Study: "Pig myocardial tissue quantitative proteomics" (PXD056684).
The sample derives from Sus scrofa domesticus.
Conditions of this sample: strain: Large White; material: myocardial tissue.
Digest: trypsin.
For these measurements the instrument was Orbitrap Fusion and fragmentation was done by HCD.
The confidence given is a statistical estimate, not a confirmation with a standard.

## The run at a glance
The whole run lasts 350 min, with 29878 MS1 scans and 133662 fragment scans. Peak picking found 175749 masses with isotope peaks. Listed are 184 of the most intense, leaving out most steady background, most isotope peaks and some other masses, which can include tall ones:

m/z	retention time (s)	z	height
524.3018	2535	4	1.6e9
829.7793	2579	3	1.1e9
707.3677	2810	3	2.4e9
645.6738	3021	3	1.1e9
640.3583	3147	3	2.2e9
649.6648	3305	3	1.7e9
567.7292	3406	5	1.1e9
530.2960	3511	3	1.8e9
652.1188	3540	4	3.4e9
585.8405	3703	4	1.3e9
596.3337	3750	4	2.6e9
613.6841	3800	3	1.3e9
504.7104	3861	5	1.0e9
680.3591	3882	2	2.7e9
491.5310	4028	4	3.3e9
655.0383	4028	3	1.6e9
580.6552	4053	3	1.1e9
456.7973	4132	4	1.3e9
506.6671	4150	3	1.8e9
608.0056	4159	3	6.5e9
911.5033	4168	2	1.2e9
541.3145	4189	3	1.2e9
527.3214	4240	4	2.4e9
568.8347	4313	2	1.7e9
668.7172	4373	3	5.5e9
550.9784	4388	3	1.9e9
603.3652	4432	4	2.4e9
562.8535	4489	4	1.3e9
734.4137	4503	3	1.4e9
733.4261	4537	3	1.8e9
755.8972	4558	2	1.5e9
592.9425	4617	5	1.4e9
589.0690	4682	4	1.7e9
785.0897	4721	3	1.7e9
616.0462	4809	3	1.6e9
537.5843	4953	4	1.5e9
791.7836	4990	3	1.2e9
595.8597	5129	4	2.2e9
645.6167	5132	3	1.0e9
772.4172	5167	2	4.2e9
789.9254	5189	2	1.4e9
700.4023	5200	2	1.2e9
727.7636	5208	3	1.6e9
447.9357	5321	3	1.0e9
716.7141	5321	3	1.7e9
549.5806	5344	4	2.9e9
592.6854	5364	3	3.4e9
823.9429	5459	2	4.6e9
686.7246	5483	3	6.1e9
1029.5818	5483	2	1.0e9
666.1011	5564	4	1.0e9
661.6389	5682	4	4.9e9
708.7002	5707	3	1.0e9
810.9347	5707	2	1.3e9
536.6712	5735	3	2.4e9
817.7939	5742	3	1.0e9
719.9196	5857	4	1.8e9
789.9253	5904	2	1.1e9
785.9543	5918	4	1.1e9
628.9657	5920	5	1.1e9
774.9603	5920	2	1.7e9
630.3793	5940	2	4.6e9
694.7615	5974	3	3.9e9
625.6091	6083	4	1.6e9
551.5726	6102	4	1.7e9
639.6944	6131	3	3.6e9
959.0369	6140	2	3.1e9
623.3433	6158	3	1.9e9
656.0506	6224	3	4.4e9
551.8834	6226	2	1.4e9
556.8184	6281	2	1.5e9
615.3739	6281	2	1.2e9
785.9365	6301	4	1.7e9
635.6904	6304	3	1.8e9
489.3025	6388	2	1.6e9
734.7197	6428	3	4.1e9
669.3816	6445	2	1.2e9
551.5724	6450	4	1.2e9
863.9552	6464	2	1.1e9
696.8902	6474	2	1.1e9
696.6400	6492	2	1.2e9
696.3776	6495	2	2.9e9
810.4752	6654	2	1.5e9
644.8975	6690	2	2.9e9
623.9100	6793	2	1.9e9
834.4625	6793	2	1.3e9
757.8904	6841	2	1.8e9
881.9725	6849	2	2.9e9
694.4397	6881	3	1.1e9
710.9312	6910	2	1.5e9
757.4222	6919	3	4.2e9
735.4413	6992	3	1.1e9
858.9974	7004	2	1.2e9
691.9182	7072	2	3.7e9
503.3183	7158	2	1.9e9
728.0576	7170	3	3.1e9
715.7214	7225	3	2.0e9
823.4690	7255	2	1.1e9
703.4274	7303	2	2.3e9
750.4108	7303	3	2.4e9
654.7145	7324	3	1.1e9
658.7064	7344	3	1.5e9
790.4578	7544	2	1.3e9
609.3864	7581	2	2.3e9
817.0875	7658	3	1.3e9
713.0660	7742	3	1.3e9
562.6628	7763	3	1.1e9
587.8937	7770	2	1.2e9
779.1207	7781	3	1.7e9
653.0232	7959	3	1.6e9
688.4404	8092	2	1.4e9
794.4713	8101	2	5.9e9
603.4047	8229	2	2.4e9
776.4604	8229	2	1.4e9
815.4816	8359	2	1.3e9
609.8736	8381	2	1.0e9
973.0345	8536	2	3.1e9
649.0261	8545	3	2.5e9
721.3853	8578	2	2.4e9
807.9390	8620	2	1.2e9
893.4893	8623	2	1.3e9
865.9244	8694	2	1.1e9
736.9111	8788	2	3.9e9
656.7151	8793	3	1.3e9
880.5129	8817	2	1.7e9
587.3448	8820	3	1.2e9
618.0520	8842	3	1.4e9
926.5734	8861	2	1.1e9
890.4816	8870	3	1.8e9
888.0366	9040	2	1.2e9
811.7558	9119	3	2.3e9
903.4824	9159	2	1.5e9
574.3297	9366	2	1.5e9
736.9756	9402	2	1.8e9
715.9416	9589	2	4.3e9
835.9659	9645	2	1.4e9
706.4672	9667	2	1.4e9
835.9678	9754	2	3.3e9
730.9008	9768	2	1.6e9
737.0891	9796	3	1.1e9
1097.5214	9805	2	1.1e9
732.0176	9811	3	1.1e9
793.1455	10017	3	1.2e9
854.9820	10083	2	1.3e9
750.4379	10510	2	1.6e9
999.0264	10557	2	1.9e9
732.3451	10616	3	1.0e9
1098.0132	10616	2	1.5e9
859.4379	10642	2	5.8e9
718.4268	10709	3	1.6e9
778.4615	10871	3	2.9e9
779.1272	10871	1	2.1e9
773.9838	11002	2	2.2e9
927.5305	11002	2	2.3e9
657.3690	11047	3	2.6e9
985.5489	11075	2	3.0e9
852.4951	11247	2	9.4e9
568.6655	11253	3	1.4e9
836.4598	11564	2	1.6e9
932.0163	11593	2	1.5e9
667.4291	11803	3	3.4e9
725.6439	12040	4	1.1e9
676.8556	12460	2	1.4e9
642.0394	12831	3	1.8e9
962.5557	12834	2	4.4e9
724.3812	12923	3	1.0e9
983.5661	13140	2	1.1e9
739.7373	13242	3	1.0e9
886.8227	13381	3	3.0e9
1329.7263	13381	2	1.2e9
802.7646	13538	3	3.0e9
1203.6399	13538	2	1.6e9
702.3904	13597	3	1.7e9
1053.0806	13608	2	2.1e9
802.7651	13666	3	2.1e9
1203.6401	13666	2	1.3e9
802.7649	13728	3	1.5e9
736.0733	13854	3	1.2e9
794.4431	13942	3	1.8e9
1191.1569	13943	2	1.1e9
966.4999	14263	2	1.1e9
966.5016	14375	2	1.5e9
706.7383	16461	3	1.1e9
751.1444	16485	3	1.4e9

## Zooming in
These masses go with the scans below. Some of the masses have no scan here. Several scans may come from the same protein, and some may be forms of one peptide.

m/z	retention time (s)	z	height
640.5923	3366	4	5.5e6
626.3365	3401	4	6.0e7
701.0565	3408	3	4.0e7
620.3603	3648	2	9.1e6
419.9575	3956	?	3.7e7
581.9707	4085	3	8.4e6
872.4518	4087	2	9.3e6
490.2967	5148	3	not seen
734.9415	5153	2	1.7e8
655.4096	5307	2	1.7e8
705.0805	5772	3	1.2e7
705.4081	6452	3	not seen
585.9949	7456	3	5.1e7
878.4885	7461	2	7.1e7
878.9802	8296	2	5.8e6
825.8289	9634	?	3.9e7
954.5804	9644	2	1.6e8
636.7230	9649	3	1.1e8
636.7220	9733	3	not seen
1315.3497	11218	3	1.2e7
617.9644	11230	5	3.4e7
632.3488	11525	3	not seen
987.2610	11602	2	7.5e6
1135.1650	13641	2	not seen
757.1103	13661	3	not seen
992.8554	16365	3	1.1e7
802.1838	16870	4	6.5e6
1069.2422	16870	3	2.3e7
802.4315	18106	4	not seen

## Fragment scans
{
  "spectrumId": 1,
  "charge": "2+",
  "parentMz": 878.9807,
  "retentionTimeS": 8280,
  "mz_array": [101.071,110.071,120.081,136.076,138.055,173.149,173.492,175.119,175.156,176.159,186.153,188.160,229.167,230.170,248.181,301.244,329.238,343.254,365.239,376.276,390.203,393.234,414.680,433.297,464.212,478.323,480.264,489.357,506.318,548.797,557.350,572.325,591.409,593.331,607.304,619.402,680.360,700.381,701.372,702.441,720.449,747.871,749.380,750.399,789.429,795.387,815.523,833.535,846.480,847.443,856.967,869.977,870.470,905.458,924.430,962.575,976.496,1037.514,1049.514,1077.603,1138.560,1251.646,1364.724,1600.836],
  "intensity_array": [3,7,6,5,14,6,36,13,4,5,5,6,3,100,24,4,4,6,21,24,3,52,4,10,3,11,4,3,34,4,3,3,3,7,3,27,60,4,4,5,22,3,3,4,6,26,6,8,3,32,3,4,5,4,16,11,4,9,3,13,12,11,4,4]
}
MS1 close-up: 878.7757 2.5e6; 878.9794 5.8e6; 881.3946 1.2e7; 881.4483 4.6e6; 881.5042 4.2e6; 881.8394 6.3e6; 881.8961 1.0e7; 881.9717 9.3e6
Possible sequences:
#1 [TMT6plex]-YILTLEN[Deamidated]SC[Carbamidomethyl]GK[TMT6plex], probability 0.99
Protein: Titin (A0A8D1CN76)
Fragment assignments:
136.076  immonium Y
230.170  intact tag
365.239  a1
376.276  y1
393.234  b1
433.297  y2
478.323  a2
506.318  b2
591.409  a3
593.331  y3
619.402  b3
680.360  y4
702.441  b4-H2O
720.449  b4
795.387  y5
815.523  b5-H2O
833.535  b5
869.977  p-H2O²⁺
870.470  p-NH3²⁺
924.430  y6
962.575  b6
1037.514  y7
1077.603  b7
1138.560  y8
1251.646  y9
1364.724  y10

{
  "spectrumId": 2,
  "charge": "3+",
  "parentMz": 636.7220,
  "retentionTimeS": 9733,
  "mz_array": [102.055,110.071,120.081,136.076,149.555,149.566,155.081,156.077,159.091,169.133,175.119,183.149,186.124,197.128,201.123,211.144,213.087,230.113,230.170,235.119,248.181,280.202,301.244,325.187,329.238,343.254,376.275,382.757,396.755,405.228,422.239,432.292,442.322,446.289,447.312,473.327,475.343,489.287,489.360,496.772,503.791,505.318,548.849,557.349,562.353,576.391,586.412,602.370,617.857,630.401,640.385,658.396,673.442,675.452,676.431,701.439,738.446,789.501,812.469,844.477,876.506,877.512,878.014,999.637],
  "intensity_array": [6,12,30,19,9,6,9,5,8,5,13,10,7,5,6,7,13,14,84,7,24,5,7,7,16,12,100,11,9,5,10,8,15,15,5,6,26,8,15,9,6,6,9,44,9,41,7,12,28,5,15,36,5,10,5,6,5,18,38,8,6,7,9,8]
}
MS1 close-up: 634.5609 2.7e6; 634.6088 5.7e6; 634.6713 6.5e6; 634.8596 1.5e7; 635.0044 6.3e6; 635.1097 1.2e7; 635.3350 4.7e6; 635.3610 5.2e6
Possible sequences:
#1 [TMT6plex]-VLDTPGPPINVTVK[TMT6plex], probability 0.99
Protein: Titin (A0A8D1CN76)
Fragment assignments:
155.081  int. PG
183.149  int. PI-CO
201.123  int. VT
211.144  int. PI
230.170  intact tag
301.244  a1
325.187  int. PIN
329.238  b1
376.275  y1
422.239  int. PPIN
442.322  b2
475.343  y2
548.849  y8²⁺
557.349  b3
576.391  y3
630.401  a4
640.385  b4-H2O
658.396  b4
789.501  y5
812.469  b6
999.637  y7

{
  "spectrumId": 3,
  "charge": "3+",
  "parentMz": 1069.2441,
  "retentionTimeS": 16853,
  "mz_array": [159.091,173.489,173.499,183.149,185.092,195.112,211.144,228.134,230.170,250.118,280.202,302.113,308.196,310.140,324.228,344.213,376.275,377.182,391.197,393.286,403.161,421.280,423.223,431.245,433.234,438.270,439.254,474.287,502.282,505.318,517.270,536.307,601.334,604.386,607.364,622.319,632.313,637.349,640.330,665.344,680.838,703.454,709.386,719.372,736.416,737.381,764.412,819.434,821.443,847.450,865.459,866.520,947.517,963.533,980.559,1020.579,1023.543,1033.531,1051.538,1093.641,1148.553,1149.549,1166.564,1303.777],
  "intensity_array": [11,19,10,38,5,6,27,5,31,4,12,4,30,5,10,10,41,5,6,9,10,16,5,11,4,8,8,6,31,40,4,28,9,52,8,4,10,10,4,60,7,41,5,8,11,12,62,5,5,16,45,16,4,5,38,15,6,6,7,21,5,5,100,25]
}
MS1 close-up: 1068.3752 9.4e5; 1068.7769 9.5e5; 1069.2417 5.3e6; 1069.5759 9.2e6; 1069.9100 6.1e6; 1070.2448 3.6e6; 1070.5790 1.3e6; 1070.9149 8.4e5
Possible sequences:
#1 [TMT6plex]-NSAYVTWDPPIIDGGSPIINYVVEK[TMT6plex], probability 0.99
Protein: Titin (A0A8D1CN76)
Fragment assignments:
159.091  immonium W
183.149  int. PI-CO
185.092  int. SP
195.112  int. PP
211.144  int. PI
228.134  int. IN
230.170  intact tag
302.113  int. WD
308.196  int. PPI
310.140  int. DPP
324.228  int. PII
344.213  b1
376.275  y1
377.182  int. NYV
391.197  int. INY
403.161  int. TWD
421.280  int. PPII
423.223  int. DPPI
431.245  b2
438.270  int. PIIN
439.254  int. PIID
474.287  a3
502.282  b3
505.318  y2
536.307  int. PPIID
601.334  int. PIINY
604.386  y3
637.349  a4
665.344  b4
703.454  y4
736.416  a5
764.412  b5
847.450  b6-H2O
865.459  b6
866.520  y5
963.533  y6-NH3
980.559  y6
1020.579  y17²⁺
1023.543  a7
1033.531  b7-H2O
1051.538  b7
1093.641  y7
1148.553  b8-H2O
1149.549  b8-NH3
1166.564  b8
1303.777  y9

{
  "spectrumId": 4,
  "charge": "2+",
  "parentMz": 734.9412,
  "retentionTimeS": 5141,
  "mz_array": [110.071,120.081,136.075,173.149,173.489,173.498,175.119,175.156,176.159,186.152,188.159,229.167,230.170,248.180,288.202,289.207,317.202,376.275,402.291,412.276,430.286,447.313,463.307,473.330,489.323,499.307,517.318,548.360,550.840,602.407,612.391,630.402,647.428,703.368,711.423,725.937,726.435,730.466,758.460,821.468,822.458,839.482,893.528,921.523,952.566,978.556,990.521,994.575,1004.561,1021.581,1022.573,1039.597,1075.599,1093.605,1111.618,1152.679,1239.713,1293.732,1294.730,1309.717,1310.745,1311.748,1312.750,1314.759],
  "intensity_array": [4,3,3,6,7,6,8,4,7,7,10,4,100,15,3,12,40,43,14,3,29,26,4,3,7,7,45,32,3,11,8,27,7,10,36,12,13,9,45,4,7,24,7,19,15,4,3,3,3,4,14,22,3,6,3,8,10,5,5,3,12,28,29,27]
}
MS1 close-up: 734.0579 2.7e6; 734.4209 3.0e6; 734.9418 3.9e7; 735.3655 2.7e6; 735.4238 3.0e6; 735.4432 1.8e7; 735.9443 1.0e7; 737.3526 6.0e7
Possible sequences:
#1 [TMT6plex]-SLSLQYTAK[TMT6plex], probability 0.99
Protein: Titin (A0A8D1CN76)
Fragment assignments:
136.075  immonium Y
230.170  intact tag
289.207  a1
317.202  b1
376.275  y1
402.291  a2
412.276  b2-H2O
430.286  b2
447.313  y2
489.323  a3
499.307  b3-H2O
517.318  b3
548.360  y3
602.407  a4
612.391  b4-H2O
630.402  b4
711.423  y4
725.937  p-H2O²⁺
726.435  p-NH3²⁺
730.466  a5
758.460  b5
821.468  y5-H2O
822.458  y5-NH3
839.482  y5
893.528  a6
921.523  b6
952.566  y6
994.575  a7
1004.561  b7-H2O
1021.581  y7-H2O
1022.573  b7
1039.597  y7
1075.599  b8-H2O
1093.605  b8
1152.679  y8

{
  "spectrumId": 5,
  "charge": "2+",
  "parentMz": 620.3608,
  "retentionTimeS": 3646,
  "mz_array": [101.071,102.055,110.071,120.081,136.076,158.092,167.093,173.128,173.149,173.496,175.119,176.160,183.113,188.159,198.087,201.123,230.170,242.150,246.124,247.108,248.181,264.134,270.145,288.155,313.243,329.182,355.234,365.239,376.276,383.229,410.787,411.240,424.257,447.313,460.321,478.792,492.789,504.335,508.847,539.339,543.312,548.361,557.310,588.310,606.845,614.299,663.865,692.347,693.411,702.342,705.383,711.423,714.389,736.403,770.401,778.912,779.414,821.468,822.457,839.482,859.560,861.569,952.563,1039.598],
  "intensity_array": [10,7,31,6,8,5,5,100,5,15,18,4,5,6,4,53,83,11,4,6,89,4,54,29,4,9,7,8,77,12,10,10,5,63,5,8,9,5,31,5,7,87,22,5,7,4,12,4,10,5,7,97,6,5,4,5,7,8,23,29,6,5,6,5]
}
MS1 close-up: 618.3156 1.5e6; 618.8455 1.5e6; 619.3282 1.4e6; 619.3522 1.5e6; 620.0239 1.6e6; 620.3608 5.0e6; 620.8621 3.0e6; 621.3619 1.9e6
Against scan 4, this peptide measures about 229.16 Da lighter. The peaks in common include scan 4's y1, y2, y3, y4, y5, y6 and y7. Moved by the same mass: that scan's b2 to 201.123, b3 to 288.155.
Possible sequences:
#1 SLSLQYTAK[TMT6plex], probability 0.99
Protein: Titin (A0A8D1CN76)
Fragment assignments:
101.071  immonium Q
136.076  immonium Y
173.128  a2
183.113  b2-H2O
201.123  b2
230.170  intact tag
242.150  int. LQ
270.145  b3-H2O
288.155  b3
329.182  int. SLQ
376.276  y1
383.229  b4-H2O
411.240  y5-H2O²⁺
447.313  y2
548.361  y3
693.411  y4-H2O
711.423  y4
821.468  y5-H2O
822.457  y5-NH3
839.482  y5
952.563  y6
1039.598  y7

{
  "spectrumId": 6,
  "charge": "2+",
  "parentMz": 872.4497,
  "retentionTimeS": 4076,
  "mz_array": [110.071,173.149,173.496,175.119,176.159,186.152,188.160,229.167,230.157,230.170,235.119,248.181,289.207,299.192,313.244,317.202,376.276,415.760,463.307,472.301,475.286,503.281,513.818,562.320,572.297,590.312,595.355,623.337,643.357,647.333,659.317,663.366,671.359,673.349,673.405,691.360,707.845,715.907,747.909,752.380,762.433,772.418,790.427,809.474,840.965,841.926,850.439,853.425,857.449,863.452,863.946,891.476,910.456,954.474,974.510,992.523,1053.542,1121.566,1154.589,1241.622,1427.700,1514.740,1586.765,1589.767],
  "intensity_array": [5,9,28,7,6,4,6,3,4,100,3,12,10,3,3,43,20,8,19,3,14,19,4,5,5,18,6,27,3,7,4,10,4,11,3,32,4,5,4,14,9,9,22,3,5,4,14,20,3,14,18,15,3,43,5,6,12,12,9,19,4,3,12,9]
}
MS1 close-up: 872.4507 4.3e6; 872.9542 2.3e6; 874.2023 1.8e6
Possible sequences:
#1 [TMT6plex]-SWSTVTTEC[Carbamidomethyl]SK[TMT6plex], probability 0.99
Protein: Titin (A0A8D1CN76)
Fragment assignments:
230.170  intact tag
289.207  a1
317.202  b1
376.276  y1
463.307  y2
475.286  a2
503.281  b2
562.320  a3
572.297  b3-H2O
590.312  b3
623.337  y3
663.366  a4
673.349  b4-H2O
691.360  b4
752.380  y4
762.433  a5
772.418  b5-H2O
790.427  b5
853.425  y5
863.452  p-H2O²⁺
863.946  p-NH3²⁺
891.476  b6
954.474  y6
974.510  b7-H2O
992.523  b7
1053.542  y7
1121.566  b8
1154.589  y8
1241.622  y9
1427.700  y10

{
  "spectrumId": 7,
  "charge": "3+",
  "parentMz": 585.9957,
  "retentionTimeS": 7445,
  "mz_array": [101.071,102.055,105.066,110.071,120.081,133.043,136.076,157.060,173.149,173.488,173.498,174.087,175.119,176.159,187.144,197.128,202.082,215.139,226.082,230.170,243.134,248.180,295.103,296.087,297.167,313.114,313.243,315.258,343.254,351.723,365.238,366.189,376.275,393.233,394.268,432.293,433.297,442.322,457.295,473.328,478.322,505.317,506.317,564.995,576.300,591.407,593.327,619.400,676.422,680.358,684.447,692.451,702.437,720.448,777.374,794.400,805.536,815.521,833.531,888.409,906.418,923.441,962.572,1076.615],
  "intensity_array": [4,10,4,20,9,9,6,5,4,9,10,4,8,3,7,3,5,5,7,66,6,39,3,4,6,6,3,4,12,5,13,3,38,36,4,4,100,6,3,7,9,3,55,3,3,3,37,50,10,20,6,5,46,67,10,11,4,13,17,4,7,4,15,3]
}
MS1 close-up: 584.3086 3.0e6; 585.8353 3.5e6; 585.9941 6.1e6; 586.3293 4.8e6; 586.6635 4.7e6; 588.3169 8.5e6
Relative to scan 1, the neutral mass is about 0.98 Da lighter. Recurring here: scan 1's b3, b4, b5, b6, y1, y2, y3 and y4. Moved by the same mass: that scan's b7 to 1076.615, y5 to 794.400, y6 to 923.441.
Possible sequences:
#1 [TMT6plex]-YILTLENSC[Carbamidomethyl]GK[TMT6plex], probability 0.99
Protein: Titin (A0A8D1CN76)
Fragment assignments:
102.055  immonium E
133.043  immonium C(cam)
136.076  immonium Y
174.087  int. NS-CO
187.144  int. LT-CO
197.128  int. LT-H2O
202.082  int. NS
215.139  int. LT
230.170  intact tag
243.134  int. LE
297.167  y3²⁺
365.238  a1
376.275  y1
393.233  b1
433.297  y2
478.322  a2
506.317  b2
576.300  y3-NH3
591.407  a3
593.327  y3
619.400  b3
680.358  y4
692.451  a4
702.437  b4-H2O
720.448  b4
777.374  y5-NH3
794.400  y5
805.536  a5
815.521  b5-H2O
833.531  b5
906.418  y6-NH3
923.441  y6
962.572  b6
1076.615  b7

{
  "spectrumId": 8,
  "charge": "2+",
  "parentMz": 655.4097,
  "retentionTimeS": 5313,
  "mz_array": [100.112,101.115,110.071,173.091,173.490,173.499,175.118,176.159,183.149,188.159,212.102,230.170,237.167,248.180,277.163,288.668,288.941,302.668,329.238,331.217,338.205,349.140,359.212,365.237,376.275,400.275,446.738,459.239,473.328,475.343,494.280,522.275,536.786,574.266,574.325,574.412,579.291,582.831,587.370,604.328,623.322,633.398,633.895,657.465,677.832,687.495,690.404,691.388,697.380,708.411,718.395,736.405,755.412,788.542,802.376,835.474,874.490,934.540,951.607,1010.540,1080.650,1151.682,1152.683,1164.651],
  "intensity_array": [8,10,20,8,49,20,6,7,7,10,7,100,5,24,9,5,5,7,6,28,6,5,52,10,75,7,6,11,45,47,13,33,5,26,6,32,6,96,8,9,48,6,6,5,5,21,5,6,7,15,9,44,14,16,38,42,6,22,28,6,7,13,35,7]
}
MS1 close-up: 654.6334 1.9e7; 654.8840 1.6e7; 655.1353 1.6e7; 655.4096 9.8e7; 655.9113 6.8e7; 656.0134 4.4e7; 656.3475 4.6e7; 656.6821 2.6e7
Possible sequences:
#1 [TMT6plex]-EYTIVVK[TMT6plex], probability 0.50
#2 [TMT6plex]-EYTLVVK[TMT6plex], probability 0.50
I/L variants: identical fragment masses.
Protein: Titin (A0A8D1CN76)
Fragment assignments (top candidate):
230.170  intact tag
331.217  a1
359.212  b1
376.275  y1
475.343  y2
494.280  a2
522.275  b2
574.412  y3
623.322  b3
687.495  y4
708.411  a4
718.395  b4-H2O
736.405  b4
788.542  y5
835.474  b5
934.540  b6
951.607  y6

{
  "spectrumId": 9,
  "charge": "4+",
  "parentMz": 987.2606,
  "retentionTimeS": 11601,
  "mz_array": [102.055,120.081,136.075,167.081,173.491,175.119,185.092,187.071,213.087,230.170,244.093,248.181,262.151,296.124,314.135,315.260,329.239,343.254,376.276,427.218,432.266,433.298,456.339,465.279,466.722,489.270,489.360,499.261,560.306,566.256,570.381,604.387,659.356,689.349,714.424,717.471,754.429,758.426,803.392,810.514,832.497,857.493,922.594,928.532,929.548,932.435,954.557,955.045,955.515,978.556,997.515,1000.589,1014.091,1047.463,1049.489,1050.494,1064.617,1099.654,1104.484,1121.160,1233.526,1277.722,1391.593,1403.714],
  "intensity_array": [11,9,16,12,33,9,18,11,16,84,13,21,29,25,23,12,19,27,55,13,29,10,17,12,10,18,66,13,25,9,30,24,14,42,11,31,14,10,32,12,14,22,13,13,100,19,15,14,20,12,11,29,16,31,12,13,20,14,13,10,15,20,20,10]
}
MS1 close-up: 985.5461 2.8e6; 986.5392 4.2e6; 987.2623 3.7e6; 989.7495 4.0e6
Possible sequences:
#1 [TMT6plex]-VC[Carbamidomethyl]AENEN[Deamidated]GEGTPSEITAVAK[TMT6plex]DDVVAPDLDLK[TMT6plex] picked at isotope +1, probability 0.90
Protein: Titin (A0A8D1CN76)
Fragment assignments:
102.055  immonium E
167.081  int. PS-H2O
185.092  int. PS
187.071  int. GE
213.087  int. PD
230.170  intact tag
244.093  int. EN
296.124  int. PSE-H2O
314.135  int. PSE
329.239  b1
376.276  y1
427.218  int. PSEI
465.279  y6²⁺
489.270  b2
489.360  y2
560.306  b3
604.387  y3
659.356  int. AK[TMT6plex]DD
689.349  b4
717.471  y4
803.392  b5
832.497  y5
929.548  y6
932.435  b6
1000.589  y7
1014.091  y15²⁺
1047.463  b7
1064.617  y16²⁺
1099.654  y8
1104.484  b8
1121.160  y17²⁺
1233.526  b9
1277.722  y20²⁺
1391.593  b11

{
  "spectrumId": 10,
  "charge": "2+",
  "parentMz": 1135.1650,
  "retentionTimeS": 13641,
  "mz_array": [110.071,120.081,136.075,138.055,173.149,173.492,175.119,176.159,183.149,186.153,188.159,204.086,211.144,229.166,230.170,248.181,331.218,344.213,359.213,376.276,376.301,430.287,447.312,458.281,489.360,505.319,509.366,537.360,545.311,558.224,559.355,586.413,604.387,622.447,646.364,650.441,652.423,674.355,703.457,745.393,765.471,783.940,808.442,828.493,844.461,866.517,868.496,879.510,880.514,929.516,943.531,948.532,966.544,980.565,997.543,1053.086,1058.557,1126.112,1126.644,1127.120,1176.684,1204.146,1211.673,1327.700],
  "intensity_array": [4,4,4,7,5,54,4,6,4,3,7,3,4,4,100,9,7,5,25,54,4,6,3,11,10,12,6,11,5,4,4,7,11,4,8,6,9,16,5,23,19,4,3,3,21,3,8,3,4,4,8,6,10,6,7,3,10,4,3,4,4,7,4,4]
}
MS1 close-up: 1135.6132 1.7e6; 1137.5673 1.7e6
Against scan 3, this peptide measures about 936.40 Da lighter. The peaks in common include scan 3's y1, y2, y3, y4, y5 and y6.
Possible sequences:
#1 [TMT6plex]-PPIIDGGSPIINYVVEK[TMT6plex], probability 0.99
Protein: Titin (A0A8D1CN76)
Fragment assignments:
136.075  immonium Y
230.170  intact tag
376.276  y1
505.319  y2
509.366  a3
537.360  b3
604.387  y3
622.447  a4
650.441  b4
703.457  y4
765.471  b5
866.517  y5
879.510  b7
880.514  b7 isotope
948.532  b8-H2O
966.544  b8
980.565  y6
1126.644  p-NH3²⁺
1176.684  b10

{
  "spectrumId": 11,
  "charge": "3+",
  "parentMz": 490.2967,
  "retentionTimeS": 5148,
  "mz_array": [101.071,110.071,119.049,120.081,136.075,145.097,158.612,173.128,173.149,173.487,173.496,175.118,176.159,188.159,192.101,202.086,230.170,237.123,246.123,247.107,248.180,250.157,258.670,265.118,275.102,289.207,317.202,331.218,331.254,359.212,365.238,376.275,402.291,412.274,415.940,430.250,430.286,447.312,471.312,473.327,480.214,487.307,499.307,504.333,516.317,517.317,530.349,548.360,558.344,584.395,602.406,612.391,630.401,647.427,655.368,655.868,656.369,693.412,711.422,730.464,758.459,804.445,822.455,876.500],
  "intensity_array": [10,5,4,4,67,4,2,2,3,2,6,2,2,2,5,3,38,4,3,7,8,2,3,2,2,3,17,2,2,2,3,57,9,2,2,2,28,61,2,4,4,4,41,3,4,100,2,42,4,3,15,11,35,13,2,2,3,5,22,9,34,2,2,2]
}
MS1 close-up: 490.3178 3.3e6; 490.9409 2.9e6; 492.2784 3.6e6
Same neutral mass as scan 4, at another charge and at about the same time. The peaks in common include that scan's b2, b3, b4, b5, y1, y2, y3 and y4.
Possible sequences:
#1 [TMT6plex]-SLSLQYTAK[TMT6plex], probability 0.99
Protein: Titin (A0A8D1CN76)
Fragment assignments:
101.071  immonium Q
136.075  immonium Y
230.170  intact tag
237.123  int. YT-CO
247.107  int. YT-H2O
265.118  int. YT
289.207  a1
317.202  b1
376.275  y1
402.291  a2
412.274  b2-H2O
430.286  b2
447.312  y2
499.307  b3-H2O
517.317  b3
530.349  y3-H2O
548.360  y3
602.406  a4
612.391  b4-H2O
630.401  b4
693.412  y4-H2O
711.422  y4
730.464  a5
758.459  b5
822.455  y5-NH3

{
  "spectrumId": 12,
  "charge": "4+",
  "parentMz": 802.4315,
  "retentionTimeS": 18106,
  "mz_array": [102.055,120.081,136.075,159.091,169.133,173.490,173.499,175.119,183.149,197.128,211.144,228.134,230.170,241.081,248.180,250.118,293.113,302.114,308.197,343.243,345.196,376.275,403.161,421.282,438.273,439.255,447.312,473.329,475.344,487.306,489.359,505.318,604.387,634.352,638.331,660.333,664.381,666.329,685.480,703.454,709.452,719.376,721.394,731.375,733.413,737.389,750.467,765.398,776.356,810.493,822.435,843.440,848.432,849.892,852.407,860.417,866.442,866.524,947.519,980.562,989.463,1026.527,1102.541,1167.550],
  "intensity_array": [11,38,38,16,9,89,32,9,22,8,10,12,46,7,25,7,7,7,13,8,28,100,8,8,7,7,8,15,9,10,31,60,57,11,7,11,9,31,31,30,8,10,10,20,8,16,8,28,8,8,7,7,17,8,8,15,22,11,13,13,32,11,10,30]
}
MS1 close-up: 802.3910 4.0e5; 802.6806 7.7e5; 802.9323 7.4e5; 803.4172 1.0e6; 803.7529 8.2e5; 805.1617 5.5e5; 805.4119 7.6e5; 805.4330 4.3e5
Compared with scan 3, the neutral mass is about 0.99 Da heavier. Shared peaks include that scan's y1, y2, y3, y4, y5 and y6. Shifted by that mass: that scan's b1 to 345.196, b4 to 666.329, b5 to 765.398, b6 to 866.442, b8 to 1167.550.
Possible sequences:
#1 [TMT6plex]-N[Deamidated]SAYVTWDPPIIDGGSPIINYVVEK[TMT6plex], probability 0.90
Protein: Titin (A0A8D1CN76)
Fragment assignments:
102.055  immonium E
136.075  immonium Y
159.091  immonium W
183.149  int. PI-CO
211.144  int. PI
228.134  int. IN
230.170  intact tag
302.114  int. WD
308.197  int. PPI
345.196  b1
376.275  y1
403.161  int. TWD
421.282  int. PPII
438.273  int. PIIN
439.255  int. PIID
487.306  y2-H2O
505.318  y2
604.387  y3
638.331  a4
666.329  b4
703.454  y4
765.398  b5
848.432  b6-H2O
866.442  b6
866.524  y5
980.562  y6
1167.550  b8

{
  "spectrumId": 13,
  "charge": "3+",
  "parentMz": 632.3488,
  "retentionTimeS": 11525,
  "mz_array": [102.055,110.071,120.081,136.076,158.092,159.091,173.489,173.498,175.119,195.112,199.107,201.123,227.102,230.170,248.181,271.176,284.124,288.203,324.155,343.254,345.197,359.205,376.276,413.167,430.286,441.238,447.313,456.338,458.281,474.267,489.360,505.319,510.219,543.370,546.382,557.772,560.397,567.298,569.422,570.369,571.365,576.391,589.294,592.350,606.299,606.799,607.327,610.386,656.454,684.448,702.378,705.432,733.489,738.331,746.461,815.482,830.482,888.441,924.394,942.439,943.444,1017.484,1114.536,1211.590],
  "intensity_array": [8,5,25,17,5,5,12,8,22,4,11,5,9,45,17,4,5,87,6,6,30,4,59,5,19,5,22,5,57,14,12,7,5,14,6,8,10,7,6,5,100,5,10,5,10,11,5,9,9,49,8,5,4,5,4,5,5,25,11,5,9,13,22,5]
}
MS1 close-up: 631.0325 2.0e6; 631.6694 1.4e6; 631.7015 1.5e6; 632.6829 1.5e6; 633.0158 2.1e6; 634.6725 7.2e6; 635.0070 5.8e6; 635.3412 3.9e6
Possible sequences:
#1 [TMT6plex]-DILIPPEGELDADLR, probability 0.99
Protein: Titin (A0A8D1CN76)
Fragment assignments:
102.055  immonium E
158.092  y1-NH3
175.119  y1
195.112  int. PP
199.107  int. PE-CO
227.102  int. PE
230.170  intact tag
271.176  y2-NH3
284.124  int. PEG
288.203  y2
324.155  int. PPE
345.197  b1
413.167  int. PEGE
430.286  a2
458.281  b2
474.267  y4
510.219  int. PPEGE
543.370  a3
557.772  y10²⁺
571.365  b3
589.294  y5
606.299  y11²⁺
606.799  y11²⁺ isotope
656.454  a4
684.448  b4
702.378  y6
888.441  y8
1017.484  y9
1114.536  y10
1211.590  y11
Further peaks fit a co-eluting peptide: [TMT6plex]-SYSPYDMLESIK[TMT6plex], 3+, precursor 631.00. Ions: y1 376.276, y2 489.360, b3 567.298, y3 576.391, y4 705.432, b6 942.439

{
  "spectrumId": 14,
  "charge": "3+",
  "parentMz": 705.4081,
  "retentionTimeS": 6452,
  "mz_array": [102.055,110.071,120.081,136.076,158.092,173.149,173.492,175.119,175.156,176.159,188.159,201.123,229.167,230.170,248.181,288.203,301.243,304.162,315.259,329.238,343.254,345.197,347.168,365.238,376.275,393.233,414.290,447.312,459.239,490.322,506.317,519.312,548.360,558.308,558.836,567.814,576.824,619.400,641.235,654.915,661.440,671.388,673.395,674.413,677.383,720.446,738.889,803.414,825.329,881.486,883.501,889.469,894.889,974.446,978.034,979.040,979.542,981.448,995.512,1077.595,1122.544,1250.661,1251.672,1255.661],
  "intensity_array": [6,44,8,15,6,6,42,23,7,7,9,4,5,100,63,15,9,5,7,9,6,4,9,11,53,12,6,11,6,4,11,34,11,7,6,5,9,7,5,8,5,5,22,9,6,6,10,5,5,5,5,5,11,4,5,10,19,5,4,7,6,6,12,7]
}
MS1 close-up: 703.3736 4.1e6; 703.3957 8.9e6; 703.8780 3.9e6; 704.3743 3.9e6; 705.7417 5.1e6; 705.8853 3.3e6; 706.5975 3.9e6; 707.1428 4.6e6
Compared with scan 1, the neutral mass is about 357.26 Da heavier. Recurring here: that scan's b1, b2, b3, b4, b7 and y1.
Possible sequences:
#1 [TMT6plex]-YILTLEN[Deamidated]SC[Carbamidomethyl]GK[TMT6plex]K[TMT6plex], probability 0.99
Protein: Titin (A0A8D1CN76)
Fragment assignments:
102.055  immonium E
136.076  immonium Y
230.170  intact tag
365.238  a1
376.275  y1
393.233  b1
506.317  b2
519.312  y5²⁺
567.814  y6-H2O²⁺
576.824  y6²⁺
619.400  b3
720.446  b4
1077.595  b7

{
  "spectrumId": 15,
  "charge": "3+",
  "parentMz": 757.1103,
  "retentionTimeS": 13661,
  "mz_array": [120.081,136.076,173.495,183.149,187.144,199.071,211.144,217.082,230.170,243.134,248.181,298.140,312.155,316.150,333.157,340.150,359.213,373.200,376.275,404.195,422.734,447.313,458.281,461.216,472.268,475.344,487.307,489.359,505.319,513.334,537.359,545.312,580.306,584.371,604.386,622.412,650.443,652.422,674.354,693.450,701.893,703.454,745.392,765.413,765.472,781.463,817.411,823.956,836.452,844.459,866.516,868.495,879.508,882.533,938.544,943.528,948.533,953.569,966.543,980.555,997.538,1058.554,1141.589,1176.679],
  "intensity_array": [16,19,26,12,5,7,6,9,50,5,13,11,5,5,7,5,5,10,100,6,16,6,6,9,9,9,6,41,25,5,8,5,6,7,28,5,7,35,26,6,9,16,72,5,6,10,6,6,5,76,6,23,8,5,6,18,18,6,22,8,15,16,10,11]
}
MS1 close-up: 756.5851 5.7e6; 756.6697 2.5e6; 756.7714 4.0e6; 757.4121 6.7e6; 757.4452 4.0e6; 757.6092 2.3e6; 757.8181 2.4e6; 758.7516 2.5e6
The same neutral mass as scan 10, at another charge and at about the same time. Recurring here: that scan's b8, b10, y1, y2, y3, y4, y5 and y6.
Possible sequences:
#1 [TMT6plex]-PPIIDGGSPIINYVVEK[TMT6plex], probability 0.99
Protein: Titin (A0A8D1CN76)
Fragment assignments:
136.076  immonium Y
230.170  intact tag
376.275  y1
487.307  y2-H2O
505.319  y2
537.359  b3
604.386  y3
650.443  b4
703.454  y4
765.472  b5
866.516  y5
879.508  b7
938.544  a8
948.533  b8-H2O
966.543  b8
980.555  y6
1176.679  b10

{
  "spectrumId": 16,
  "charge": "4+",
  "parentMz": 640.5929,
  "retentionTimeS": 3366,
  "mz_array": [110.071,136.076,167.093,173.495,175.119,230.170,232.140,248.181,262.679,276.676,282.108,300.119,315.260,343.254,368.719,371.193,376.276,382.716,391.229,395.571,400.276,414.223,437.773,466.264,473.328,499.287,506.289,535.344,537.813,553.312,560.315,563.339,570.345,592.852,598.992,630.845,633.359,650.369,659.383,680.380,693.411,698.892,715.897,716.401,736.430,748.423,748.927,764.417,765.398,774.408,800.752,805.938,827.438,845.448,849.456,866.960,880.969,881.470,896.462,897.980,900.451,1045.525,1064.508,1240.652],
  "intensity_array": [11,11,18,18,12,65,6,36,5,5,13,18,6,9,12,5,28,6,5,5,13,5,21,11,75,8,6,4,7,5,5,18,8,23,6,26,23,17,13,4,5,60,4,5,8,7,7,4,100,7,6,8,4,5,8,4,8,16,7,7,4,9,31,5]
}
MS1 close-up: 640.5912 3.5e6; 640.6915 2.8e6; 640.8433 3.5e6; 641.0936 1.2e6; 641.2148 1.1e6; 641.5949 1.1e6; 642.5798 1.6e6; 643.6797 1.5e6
Possible sequences:
#1 [TMT6plex]-IGYSDPSDVPDK[TMT6plex]H[Carbamidomethyl]C[Carbamidomethyl]PK[TMT6plex], probability 0.90
Protein: Titin (A0A8D1CN76)
Fragment assignments:
110.071  immonium H
136.076  immonium Y
230.170  intact tag
282.108  int. SDP-H2O
300.119  int. SDP
315.260  a1
343.254  b1
376.276  y1
395.571  y5³⁺
400.276  b2
414.223  y4²⁺
466.264  y7³⁺
473.328  y2
499.287  y8³⁺
535.344  a3
563.339  b3
570.345  int. PDK[TMT6plex]
592.852  y5²⁺
598.992  y11³⁺
633.359  y3
650.369  b4
698.892  y7²⁺
748.423  y8²⁺
748.927  y8²⁺ isotope
765.398  b5
805.938  y9²⁺
827.438  y4
849.456  y10²⁺
866.960  b12²⁺
897.980  y11²⁺
1064.508  b8

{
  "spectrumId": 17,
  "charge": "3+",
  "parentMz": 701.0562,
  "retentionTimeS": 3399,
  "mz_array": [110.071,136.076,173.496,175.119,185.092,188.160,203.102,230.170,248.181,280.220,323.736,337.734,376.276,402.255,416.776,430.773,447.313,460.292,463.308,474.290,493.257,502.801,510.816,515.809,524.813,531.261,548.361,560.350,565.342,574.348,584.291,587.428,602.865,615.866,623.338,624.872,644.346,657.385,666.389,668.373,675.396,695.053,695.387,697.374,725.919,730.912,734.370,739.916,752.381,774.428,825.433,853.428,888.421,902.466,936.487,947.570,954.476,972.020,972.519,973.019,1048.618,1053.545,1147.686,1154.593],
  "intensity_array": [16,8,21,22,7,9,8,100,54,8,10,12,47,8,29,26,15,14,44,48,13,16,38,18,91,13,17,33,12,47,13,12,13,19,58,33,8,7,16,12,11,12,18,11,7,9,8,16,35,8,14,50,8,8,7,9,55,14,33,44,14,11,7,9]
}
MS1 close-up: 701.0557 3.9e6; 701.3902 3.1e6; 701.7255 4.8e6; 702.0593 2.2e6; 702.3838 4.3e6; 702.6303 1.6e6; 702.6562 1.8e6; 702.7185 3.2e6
Relative to scan 6, the neutral mass is about 357.26 Da heavier. Shared peaks include scan 6's y1, y2, y3, y4, y5, y6, y7 and y8. Moved by the same mass: that scan's b3 to 947.570 (b4 here), b4 to 1048.618 (b5 here), b5 to 1147.686 (b6 here).
Possible sequences:
#1 [TMT6plex]-K[TMT6plex]SWSTVTTEC[Carbamidomethyl]SK[TMT6plex], probability 0.99
Protein: Titin (A0A8D1CN76)
Fragment assignments:
185.092  int. TT-H2O
203.102  int. TT
230.170  intact tag
337.734  b2²⁺
376.276  y1
430.773  b3²⁺
463.308  y2
474.290  b4²⁺
515.809  b5-H2O²⁺
524.813  b5²⁺
565.342  b6-H2O²⁺
574.348  b6²⁺
587.428  b1
615.866  b7-H2O²⁺
623.338  y3
624.872  b7²⁺
666.389  b8-H2O²⁺
675.396  b8²⁺
695.053  p-H2O³⁺
695.387  p-NH3³⁺
730.912  b9-H2O²⁺
734.370  y4-H2O
739.916  b9²⁺
752.381  y4
853.428  y5
947.570  b4
954.476  y6
1048.618  b5
1053.545  y7
1147.686  b6
1154.593  y8

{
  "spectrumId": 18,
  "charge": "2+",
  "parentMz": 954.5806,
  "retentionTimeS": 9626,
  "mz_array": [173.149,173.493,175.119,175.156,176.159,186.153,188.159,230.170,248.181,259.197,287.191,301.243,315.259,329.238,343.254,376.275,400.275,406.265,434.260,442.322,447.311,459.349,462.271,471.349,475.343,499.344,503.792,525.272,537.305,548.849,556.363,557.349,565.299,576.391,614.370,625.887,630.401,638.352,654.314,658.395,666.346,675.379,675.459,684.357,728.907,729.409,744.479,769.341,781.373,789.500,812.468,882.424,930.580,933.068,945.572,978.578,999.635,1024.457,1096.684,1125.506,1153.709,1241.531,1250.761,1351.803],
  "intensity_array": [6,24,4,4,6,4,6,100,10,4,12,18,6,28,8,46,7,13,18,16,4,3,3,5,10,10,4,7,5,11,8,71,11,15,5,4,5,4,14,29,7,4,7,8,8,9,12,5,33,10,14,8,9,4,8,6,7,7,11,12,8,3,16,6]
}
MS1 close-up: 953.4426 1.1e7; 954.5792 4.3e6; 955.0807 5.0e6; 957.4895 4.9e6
The same neutral mass as scan 2, at another charge, but 2 min earlier. Shared peaks include that scan's b4, b6, y1, y2, y3, y5, y7 and y8²⁺.
Possible sequences:
#1 [TMT6plex]-VLDTPGPPINVTVK[TMT6plex], probability 0.99
Protein: Titin (A0A8D1CN76)
Fragment assignments:
230.170  intact tag
301.243  a1
329.238  b1
376.275  y1
442.322  b2
462.271  int. PGPPI
475.343  y2
548.849  y8²⁺
557.349  b3
576.391  y3
625.887  y10²⁺
630.401  a4
658.395  b4
675.459  y4
789.500  y5
812.468  b6
945.572  p-H2O²⁺
999.635  y7
1096.684  y8
1153.709  y9
1250.761  y10
1351.803  y11

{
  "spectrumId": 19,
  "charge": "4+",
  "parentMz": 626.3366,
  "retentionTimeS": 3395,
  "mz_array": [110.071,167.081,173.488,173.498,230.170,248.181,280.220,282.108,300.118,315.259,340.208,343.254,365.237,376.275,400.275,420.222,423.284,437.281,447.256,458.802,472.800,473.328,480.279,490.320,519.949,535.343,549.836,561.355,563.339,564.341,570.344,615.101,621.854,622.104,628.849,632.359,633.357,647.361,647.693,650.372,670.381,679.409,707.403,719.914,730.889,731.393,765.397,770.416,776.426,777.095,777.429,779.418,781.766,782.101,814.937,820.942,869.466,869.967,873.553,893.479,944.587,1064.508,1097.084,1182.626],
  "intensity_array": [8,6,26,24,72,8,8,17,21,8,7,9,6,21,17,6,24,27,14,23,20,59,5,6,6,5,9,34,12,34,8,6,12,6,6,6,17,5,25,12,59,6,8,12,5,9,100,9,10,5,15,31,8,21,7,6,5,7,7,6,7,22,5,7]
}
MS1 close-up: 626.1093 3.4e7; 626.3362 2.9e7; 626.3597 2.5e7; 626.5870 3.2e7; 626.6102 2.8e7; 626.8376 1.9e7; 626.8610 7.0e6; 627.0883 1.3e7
Compared with scan 16, this peptide measures about 57.03 Da lighter. Shared peaks include that scan's b2, b3, b4, b5, b8, y1, y2 and y3. Shifted by that mass, divided by the ion's charge: that scan's y4 to 770.416, y5²⁺ to 564.341, y7²⁺ to 670.381, y7³⁺ to 447.256, y8²⁺ to 719.914.
Possible sequences:
#1 [TMT6plex]-IGYSDPSDVPDK[TMT6plex]HC[Carbamidomethyl]PK[TMT6plex], probability 0.99
Protein: Titin (A0A8D1CN76)
Fragment assignments:
110.071  immonium H
230.170  intact tag
282.108  int. SDP-H2O
300.118  int. SDP
315.259  a1
343.254  b1
376.275  y1
400.275  b2
447.256  y7³⁺
473.328  y2
480.279  y8³⁺
535.343  a3
563.339  b3
564.341  y5²⁺
570.344  int. PDK[TMT6plex]
621.854  y6²⁺
632.359  b4-H2O
633.357  y3
650.372  b4
670.381  y7²⁺
707.403  int. PDK[TMT6plex]H
719.914  y8²⁺
765.397  b5
770.416  y4
777.429  y9²⁺
820.942  y10²⁺
869.466  y11²⁺
869.967  y11²⁺ isotope
1064.508  b8

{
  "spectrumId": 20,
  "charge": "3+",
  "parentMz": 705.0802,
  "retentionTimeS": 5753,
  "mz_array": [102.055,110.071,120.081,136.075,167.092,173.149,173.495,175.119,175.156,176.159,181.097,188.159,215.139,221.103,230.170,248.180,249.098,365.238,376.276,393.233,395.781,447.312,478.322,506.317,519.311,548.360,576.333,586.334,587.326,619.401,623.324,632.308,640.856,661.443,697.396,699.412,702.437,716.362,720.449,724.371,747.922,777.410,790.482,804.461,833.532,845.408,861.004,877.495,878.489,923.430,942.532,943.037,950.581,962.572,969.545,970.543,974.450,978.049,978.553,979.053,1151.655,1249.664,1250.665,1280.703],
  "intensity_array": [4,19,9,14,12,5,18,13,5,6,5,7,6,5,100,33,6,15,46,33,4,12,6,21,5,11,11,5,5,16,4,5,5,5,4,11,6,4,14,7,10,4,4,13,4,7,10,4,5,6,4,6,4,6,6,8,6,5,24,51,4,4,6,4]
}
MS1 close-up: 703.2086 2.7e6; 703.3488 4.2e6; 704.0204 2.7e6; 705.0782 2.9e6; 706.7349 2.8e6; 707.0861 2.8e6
Against scan 14, this peptide measures about 0.98 Da lighter. The peaks in common include that scan's b1, b2, b3, b4, y1 and y5²⁺. Moved by the same mass, divided by the ion's charge: that scan's y6²⁺ to 576.333.
Possible sequences:
#1 [TMT6plex]-YILTLENSC[Carbamidomethyl]GK[TMT6plex]K[TMT6plex], probability 0.99
Protein: Titin (A0A8D1CN76)
Fragment assignments:
102.055  immonium E
136.075  immonium Y
230.170  intact tag
365.238  a1
376.276  y1
393.233  b1
395.781  y3²⁺
478.322  a2
506.317  b2
519.311  y5²⁺
576.333  y6²⁺
619.401  b3
640.856  y7²⁺
697.396  y8²⁺
702.437  b4-H2O
720.449  b4
747.922  y9²⁺
804.461  y10²⁺
833.532  b5
861.004  y11²⁺
950.581  y4
962.572  b6
1151.655  y6
1280.703  y7

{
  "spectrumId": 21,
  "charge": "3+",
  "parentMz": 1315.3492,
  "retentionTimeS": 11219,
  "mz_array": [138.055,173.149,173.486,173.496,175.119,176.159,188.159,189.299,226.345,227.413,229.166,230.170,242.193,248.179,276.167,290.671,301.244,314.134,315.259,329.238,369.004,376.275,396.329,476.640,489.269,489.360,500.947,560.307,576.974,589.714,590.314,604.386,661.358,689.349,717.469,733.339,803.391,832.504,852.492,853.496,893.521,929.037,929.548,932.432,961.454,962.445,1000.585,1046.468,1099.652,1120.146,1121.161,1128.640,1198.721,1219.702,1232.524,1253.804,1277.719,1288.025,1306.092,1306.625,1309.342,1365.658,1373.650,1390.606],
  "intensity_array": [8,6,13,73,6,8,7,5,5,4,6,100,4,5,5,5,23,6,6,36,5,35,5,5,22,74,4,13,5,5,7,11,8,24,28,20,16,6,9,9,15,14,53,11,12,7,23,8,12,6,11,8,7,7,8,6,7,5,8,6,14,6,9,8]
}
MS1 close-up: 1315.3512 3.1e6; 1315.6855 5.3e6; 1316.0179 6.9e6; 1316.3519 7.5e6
Possible sequences:
#1 [TMT6plex]-VC[Carbamidomethyl]AENENGEGTPSEITAVAK[TMT6plex]DDVVAPDLDLK[TMT6plex], probability 0.99
Protein: Titin (A0A8D1CN76)
Fragment assignments:
230.170  intact tag
301.244  a1
314.134  int. PSE
329.238  b1
376.275  y1
489.269  b2
489.360  y2
560.307  b3
604.386  y3
689.349  b4
717.469  y4
803.391  b5
832.504  y5
893.521  y12²⁺
929.037  y13²⁺
929.548  y6
932.432  b6
1000.585  y7
1046.468  b7
1099.652  y8
1121.161  y17²⁺
1198.721  y9
1277.719  y20²⁺
1309.342  p-H2O³⁺
1373.650  b22²⁺
1390.606  b11

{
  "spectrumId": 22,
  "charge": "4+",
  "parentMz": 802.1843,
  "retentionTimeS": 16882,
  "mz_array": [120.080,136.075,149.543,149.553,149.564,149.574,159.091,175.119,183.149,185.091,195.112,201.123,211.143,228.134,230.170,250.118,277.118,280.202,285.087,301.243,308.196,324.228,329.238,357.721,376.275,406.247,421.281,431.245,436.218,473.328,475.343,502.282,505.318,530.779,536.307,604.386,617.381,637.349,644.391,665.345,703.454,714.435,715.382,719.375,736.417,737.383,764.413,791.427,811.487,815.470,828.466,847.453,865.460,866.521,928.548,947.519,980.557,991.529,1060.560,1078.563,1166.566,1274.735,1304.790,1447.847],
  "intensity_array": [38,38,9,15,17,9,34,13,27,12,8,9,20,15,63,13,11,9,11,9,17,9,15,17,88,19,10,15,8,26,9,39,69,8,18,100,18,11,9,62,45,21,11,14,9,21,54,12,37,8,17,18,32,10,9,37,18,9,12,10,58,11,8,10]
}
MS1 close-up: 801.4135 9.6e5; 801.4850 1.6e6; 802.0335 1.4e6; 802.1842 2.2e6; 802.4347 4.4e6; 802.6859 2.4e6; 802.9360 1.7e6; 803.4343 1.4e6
Same neutral mass as scan 3, in a different charge state and at about the same time. Recurring here: that scan's b6, b8, y1, y2, y3, y4, y5 and y6.
Possible sequences:
#1 [TMT6plex]-NSAYVTWDPPIIDGGSPIINYVVEK[TMT6plex], probability 0.99
Protein: Titin (A0A8D1CN76)
Fragment assignments:
136.075  immonium Y
159.091  immonium W
183.149  int. PI-CO
185.091  int. SP
195.112  int. PP
201.123  int. VT
211.143  int. PI
228.134  int. IN
230.170  intact tag
308.196  int. PPI
324.228  int. PII
376.275  y1
421.281  int. PPII
431.245  b2
502.282  b3
505.318  y2
536.307  int. PPIID
604.386  y3
637.349  a4
665.345  b4
703.454  y4
736.417  a5
764.413  b5
847.453  b6-H2O
865.460  b6
866.521  y5
980.557  y6
1166.566  b8
1447.847  y11

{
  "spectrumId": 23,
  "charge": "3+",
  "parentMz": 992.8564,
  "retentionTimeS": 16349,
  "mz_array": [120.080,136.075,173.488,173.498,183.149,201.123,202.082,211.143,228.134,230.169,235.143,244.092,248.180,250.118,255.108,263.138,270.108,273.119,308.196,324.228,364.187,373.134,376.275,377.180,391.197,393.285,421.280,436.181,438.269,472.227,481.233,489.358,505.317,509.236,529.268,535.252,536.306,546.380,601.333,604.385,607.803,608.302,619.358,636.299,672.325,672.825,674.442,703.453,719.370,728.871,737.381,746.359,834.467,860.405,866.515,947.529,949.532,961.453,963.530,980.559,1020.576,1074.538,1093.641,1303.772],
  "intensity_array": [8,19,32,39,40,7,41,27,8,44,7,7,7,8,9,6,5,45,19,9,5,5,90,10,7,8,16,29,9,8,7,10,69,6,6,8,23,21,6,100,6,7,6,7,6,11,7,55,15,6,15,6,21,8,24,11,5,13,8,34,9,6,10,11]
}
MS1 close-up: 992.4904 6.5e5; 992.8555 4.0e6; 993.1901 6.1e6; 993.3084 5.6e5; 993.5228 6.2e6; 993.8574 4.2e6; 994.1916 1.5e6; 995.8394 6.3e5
Relative to scan 22, this peptide measures about 229.16 Da lighter. The peaks in common include that scan's y1, y2, y3, y4, y5 and y6. Shifted by that mass: that scan's b2 to 202.082, b3 to 273.119, b4 to 436.181, b5 to 535.252, b6 to 636.299.
Possible sequences:
#1 NSAYVTWDPPIIDGGSPIINYVVEK[TMT6plex], probability 0.99
Protein: Titin (A0A8D1CN76)
Fragment assignments:
136.075  immonium Y
183.149  int. PI-CO
201.123  int. VT
202.082  b2
211.143  int. PI
228.134  int. IN
230.169  intact tag
235.143  int. YV-CO
255.108  b3-H2O
263.138  int. YV
273.119  b3
308.196  int. PPI
324.228  int. PII
364.187  int. YVT
376.275  y1
377.180  int. NYV
391.197  int. INY
421.280  int. PPII
436.181  b4
438.269  int. PIIN
505.317  y2
535.252  b5
536.306  int. PPIID
601.333  int. PIINY
604.385  y3
608.302  a6
636.299  b6
703.453  y4
866.515  y5
963.530  y6-NH3
980.559  y6
1020.576  y17²⁺
1093.641  y7
1303.772  y9

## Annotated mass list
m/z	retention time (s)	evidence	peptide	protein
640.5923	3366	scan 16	[TMT6plex]-IGYSDPSDVPDK[TMT6plex]H[Carbamidomethyl]C[Carbamidomethyl]PK[TMT6plex]	Titin (A0A8D1CN76)
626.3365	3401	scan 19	[TMT6plex]-IGYSDPSDVPDK[TMT6plex]HC[Carbamidomethyl]PK[TMT6plex]	Titin (A0A8D1CN76)
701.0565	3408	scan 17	[TMT6plex]-K[TMT6plex]SWSTVTTEC[Carbamidomethyl]SK[TMT6plex]	Titin (A0A8D1CN76)
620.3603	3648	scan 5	SLSLQYTAK[TMT6plex]	Titin (A0A8D1CN76)
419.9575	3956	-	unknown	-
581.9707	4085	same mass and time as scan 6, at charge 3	[TMT6plex]-SWSTVTTEC[Carbamidomethyl]SK[TMT6plex]	Titin (A0A8D1CN76)
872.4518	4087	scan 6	[TMT6plex]-SWSTVTTEC[Carbamidomethyl]SK[TMT6plex]	Titin (A0A8D1CN76)
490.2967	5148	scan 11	[TMT6plex]-SLSLQYTAK[TMT6plex]	Titin (A0A8D1CN76)
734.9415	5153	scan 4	[TMT6plex]-SLSLQYTAK[TMT6plex]	Titin (A0A8D1CN76)
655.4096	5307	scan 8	[TMT6plex]-EYTIVVK[TMT6plex] (I or L uncertain)	Titin (A0A8D1CN76)
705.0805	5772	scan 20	[TMT6plex]-YILTLENSC[Carbamidomethyl]GK[TMT6plex]K[TMT6plex]	Titin (A0A8D1CN76)
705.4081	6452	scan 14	[TMT6plex]-YILTLEN[Deamidated]SC[Carbamidomethyl]GK[TMT6plex]K[TMT6plex]	Titin (A0A8D1CN76)
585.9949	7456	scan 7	[TMT6plex]-YILTLENSC[Carbamidomethyl]GK[TMT6plex]	Titin (A0A8D1CN76)
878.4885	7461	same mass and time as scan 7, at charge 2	[TMT6plex]-YILTLENSC[Carbamidomethyl]GK[TMT6plex]	Titin (A0A8D1CN76)
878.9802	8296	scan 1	[TMT6plex]-YILTLEN[Deamidated]SC[Carbamidomethyl]GK[TMT6plex]	Titin (A0A8D1CN76)
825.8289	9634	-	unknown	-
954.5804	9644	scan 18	[TMT6plex]-VLDTPGPPINVTVK[TMT6plex]	Titin (A0A8D1CN76)
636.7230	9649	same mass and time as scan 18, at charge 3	[TMT6plex]-VLDTPGPPINVTVK[TMT6plex]	Titin (A0A8D1CN76)
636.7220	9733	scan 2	[TMT6plex]-VLDTPGPPINVTVK[TMT6plex]	Titin (A0A8D1CN76)
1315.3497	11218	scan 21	[TMT6plex]-VC[Carbamidomethyl]AENENGEGTPSEITAVAK[TMT6plex]DDVVAPDLDLK[TMT6plex]	Titin (A0A8D1CN76)
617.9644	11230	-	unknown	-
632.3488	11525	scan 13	[TMT6plex]-DILIPPEGELDADLR	Titin (A0A8D1CN76)
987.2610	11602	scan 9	[TMT6plex]-VC[Carbamidomethyl]AENEN[Deamidated]GEGTPSEITAVAK[TMT6plex]DDVVAPDLDLK[TMT6plex] picked at isotope +1	Titin (A0A8D1CN76)
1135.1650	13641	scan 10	[TMT6plex]-PPIIDGGSPIINYVVEK[TMT6plex]	Titin (A0A8D1CN76)
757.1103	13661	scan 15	[TMT6plex]-PPIIDGGSPIINYVVEK[TMT6plex]	Titin (A0A8D1CN76)
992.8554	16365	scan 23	NSAYVTWDPPIIDGGSPIINYVVEK[TMT6plex]	Titin (A0A8D1CN76)
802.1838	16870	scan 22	[TMT6plex]-NSAYVTWDPPIIDGGSPIINYVVEK[TMT6plex]	Titin (A0A8D1CN76)
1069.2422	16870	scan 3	[TMT6plex]-NSAYVTWDPPIIDGGSPIINYVVEK[TMT6plex]	Titin (A0A8D1CN76)
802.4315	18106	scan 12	[TMT6plex]-N[Deamidated]SAYVTWDPPIIDGGSPIINYVVEK[TMT6plex]	Titin (A0A8D1CN76)

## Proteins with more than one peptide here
- Scans 1, 2, 3, 4, 5, 6, 7, 8, 9, 10, 11, 12, 13, 14, 15, 16, 17, 18, 19, 20, 21, 22 and 23: 12 peptides of Titin (A0A8D1CN76). These scans cover residues 13267-13297, 13361-13393, 13398-13422, 13428-13439, 13532-13540 and 13552-13582 of its 27023 residues.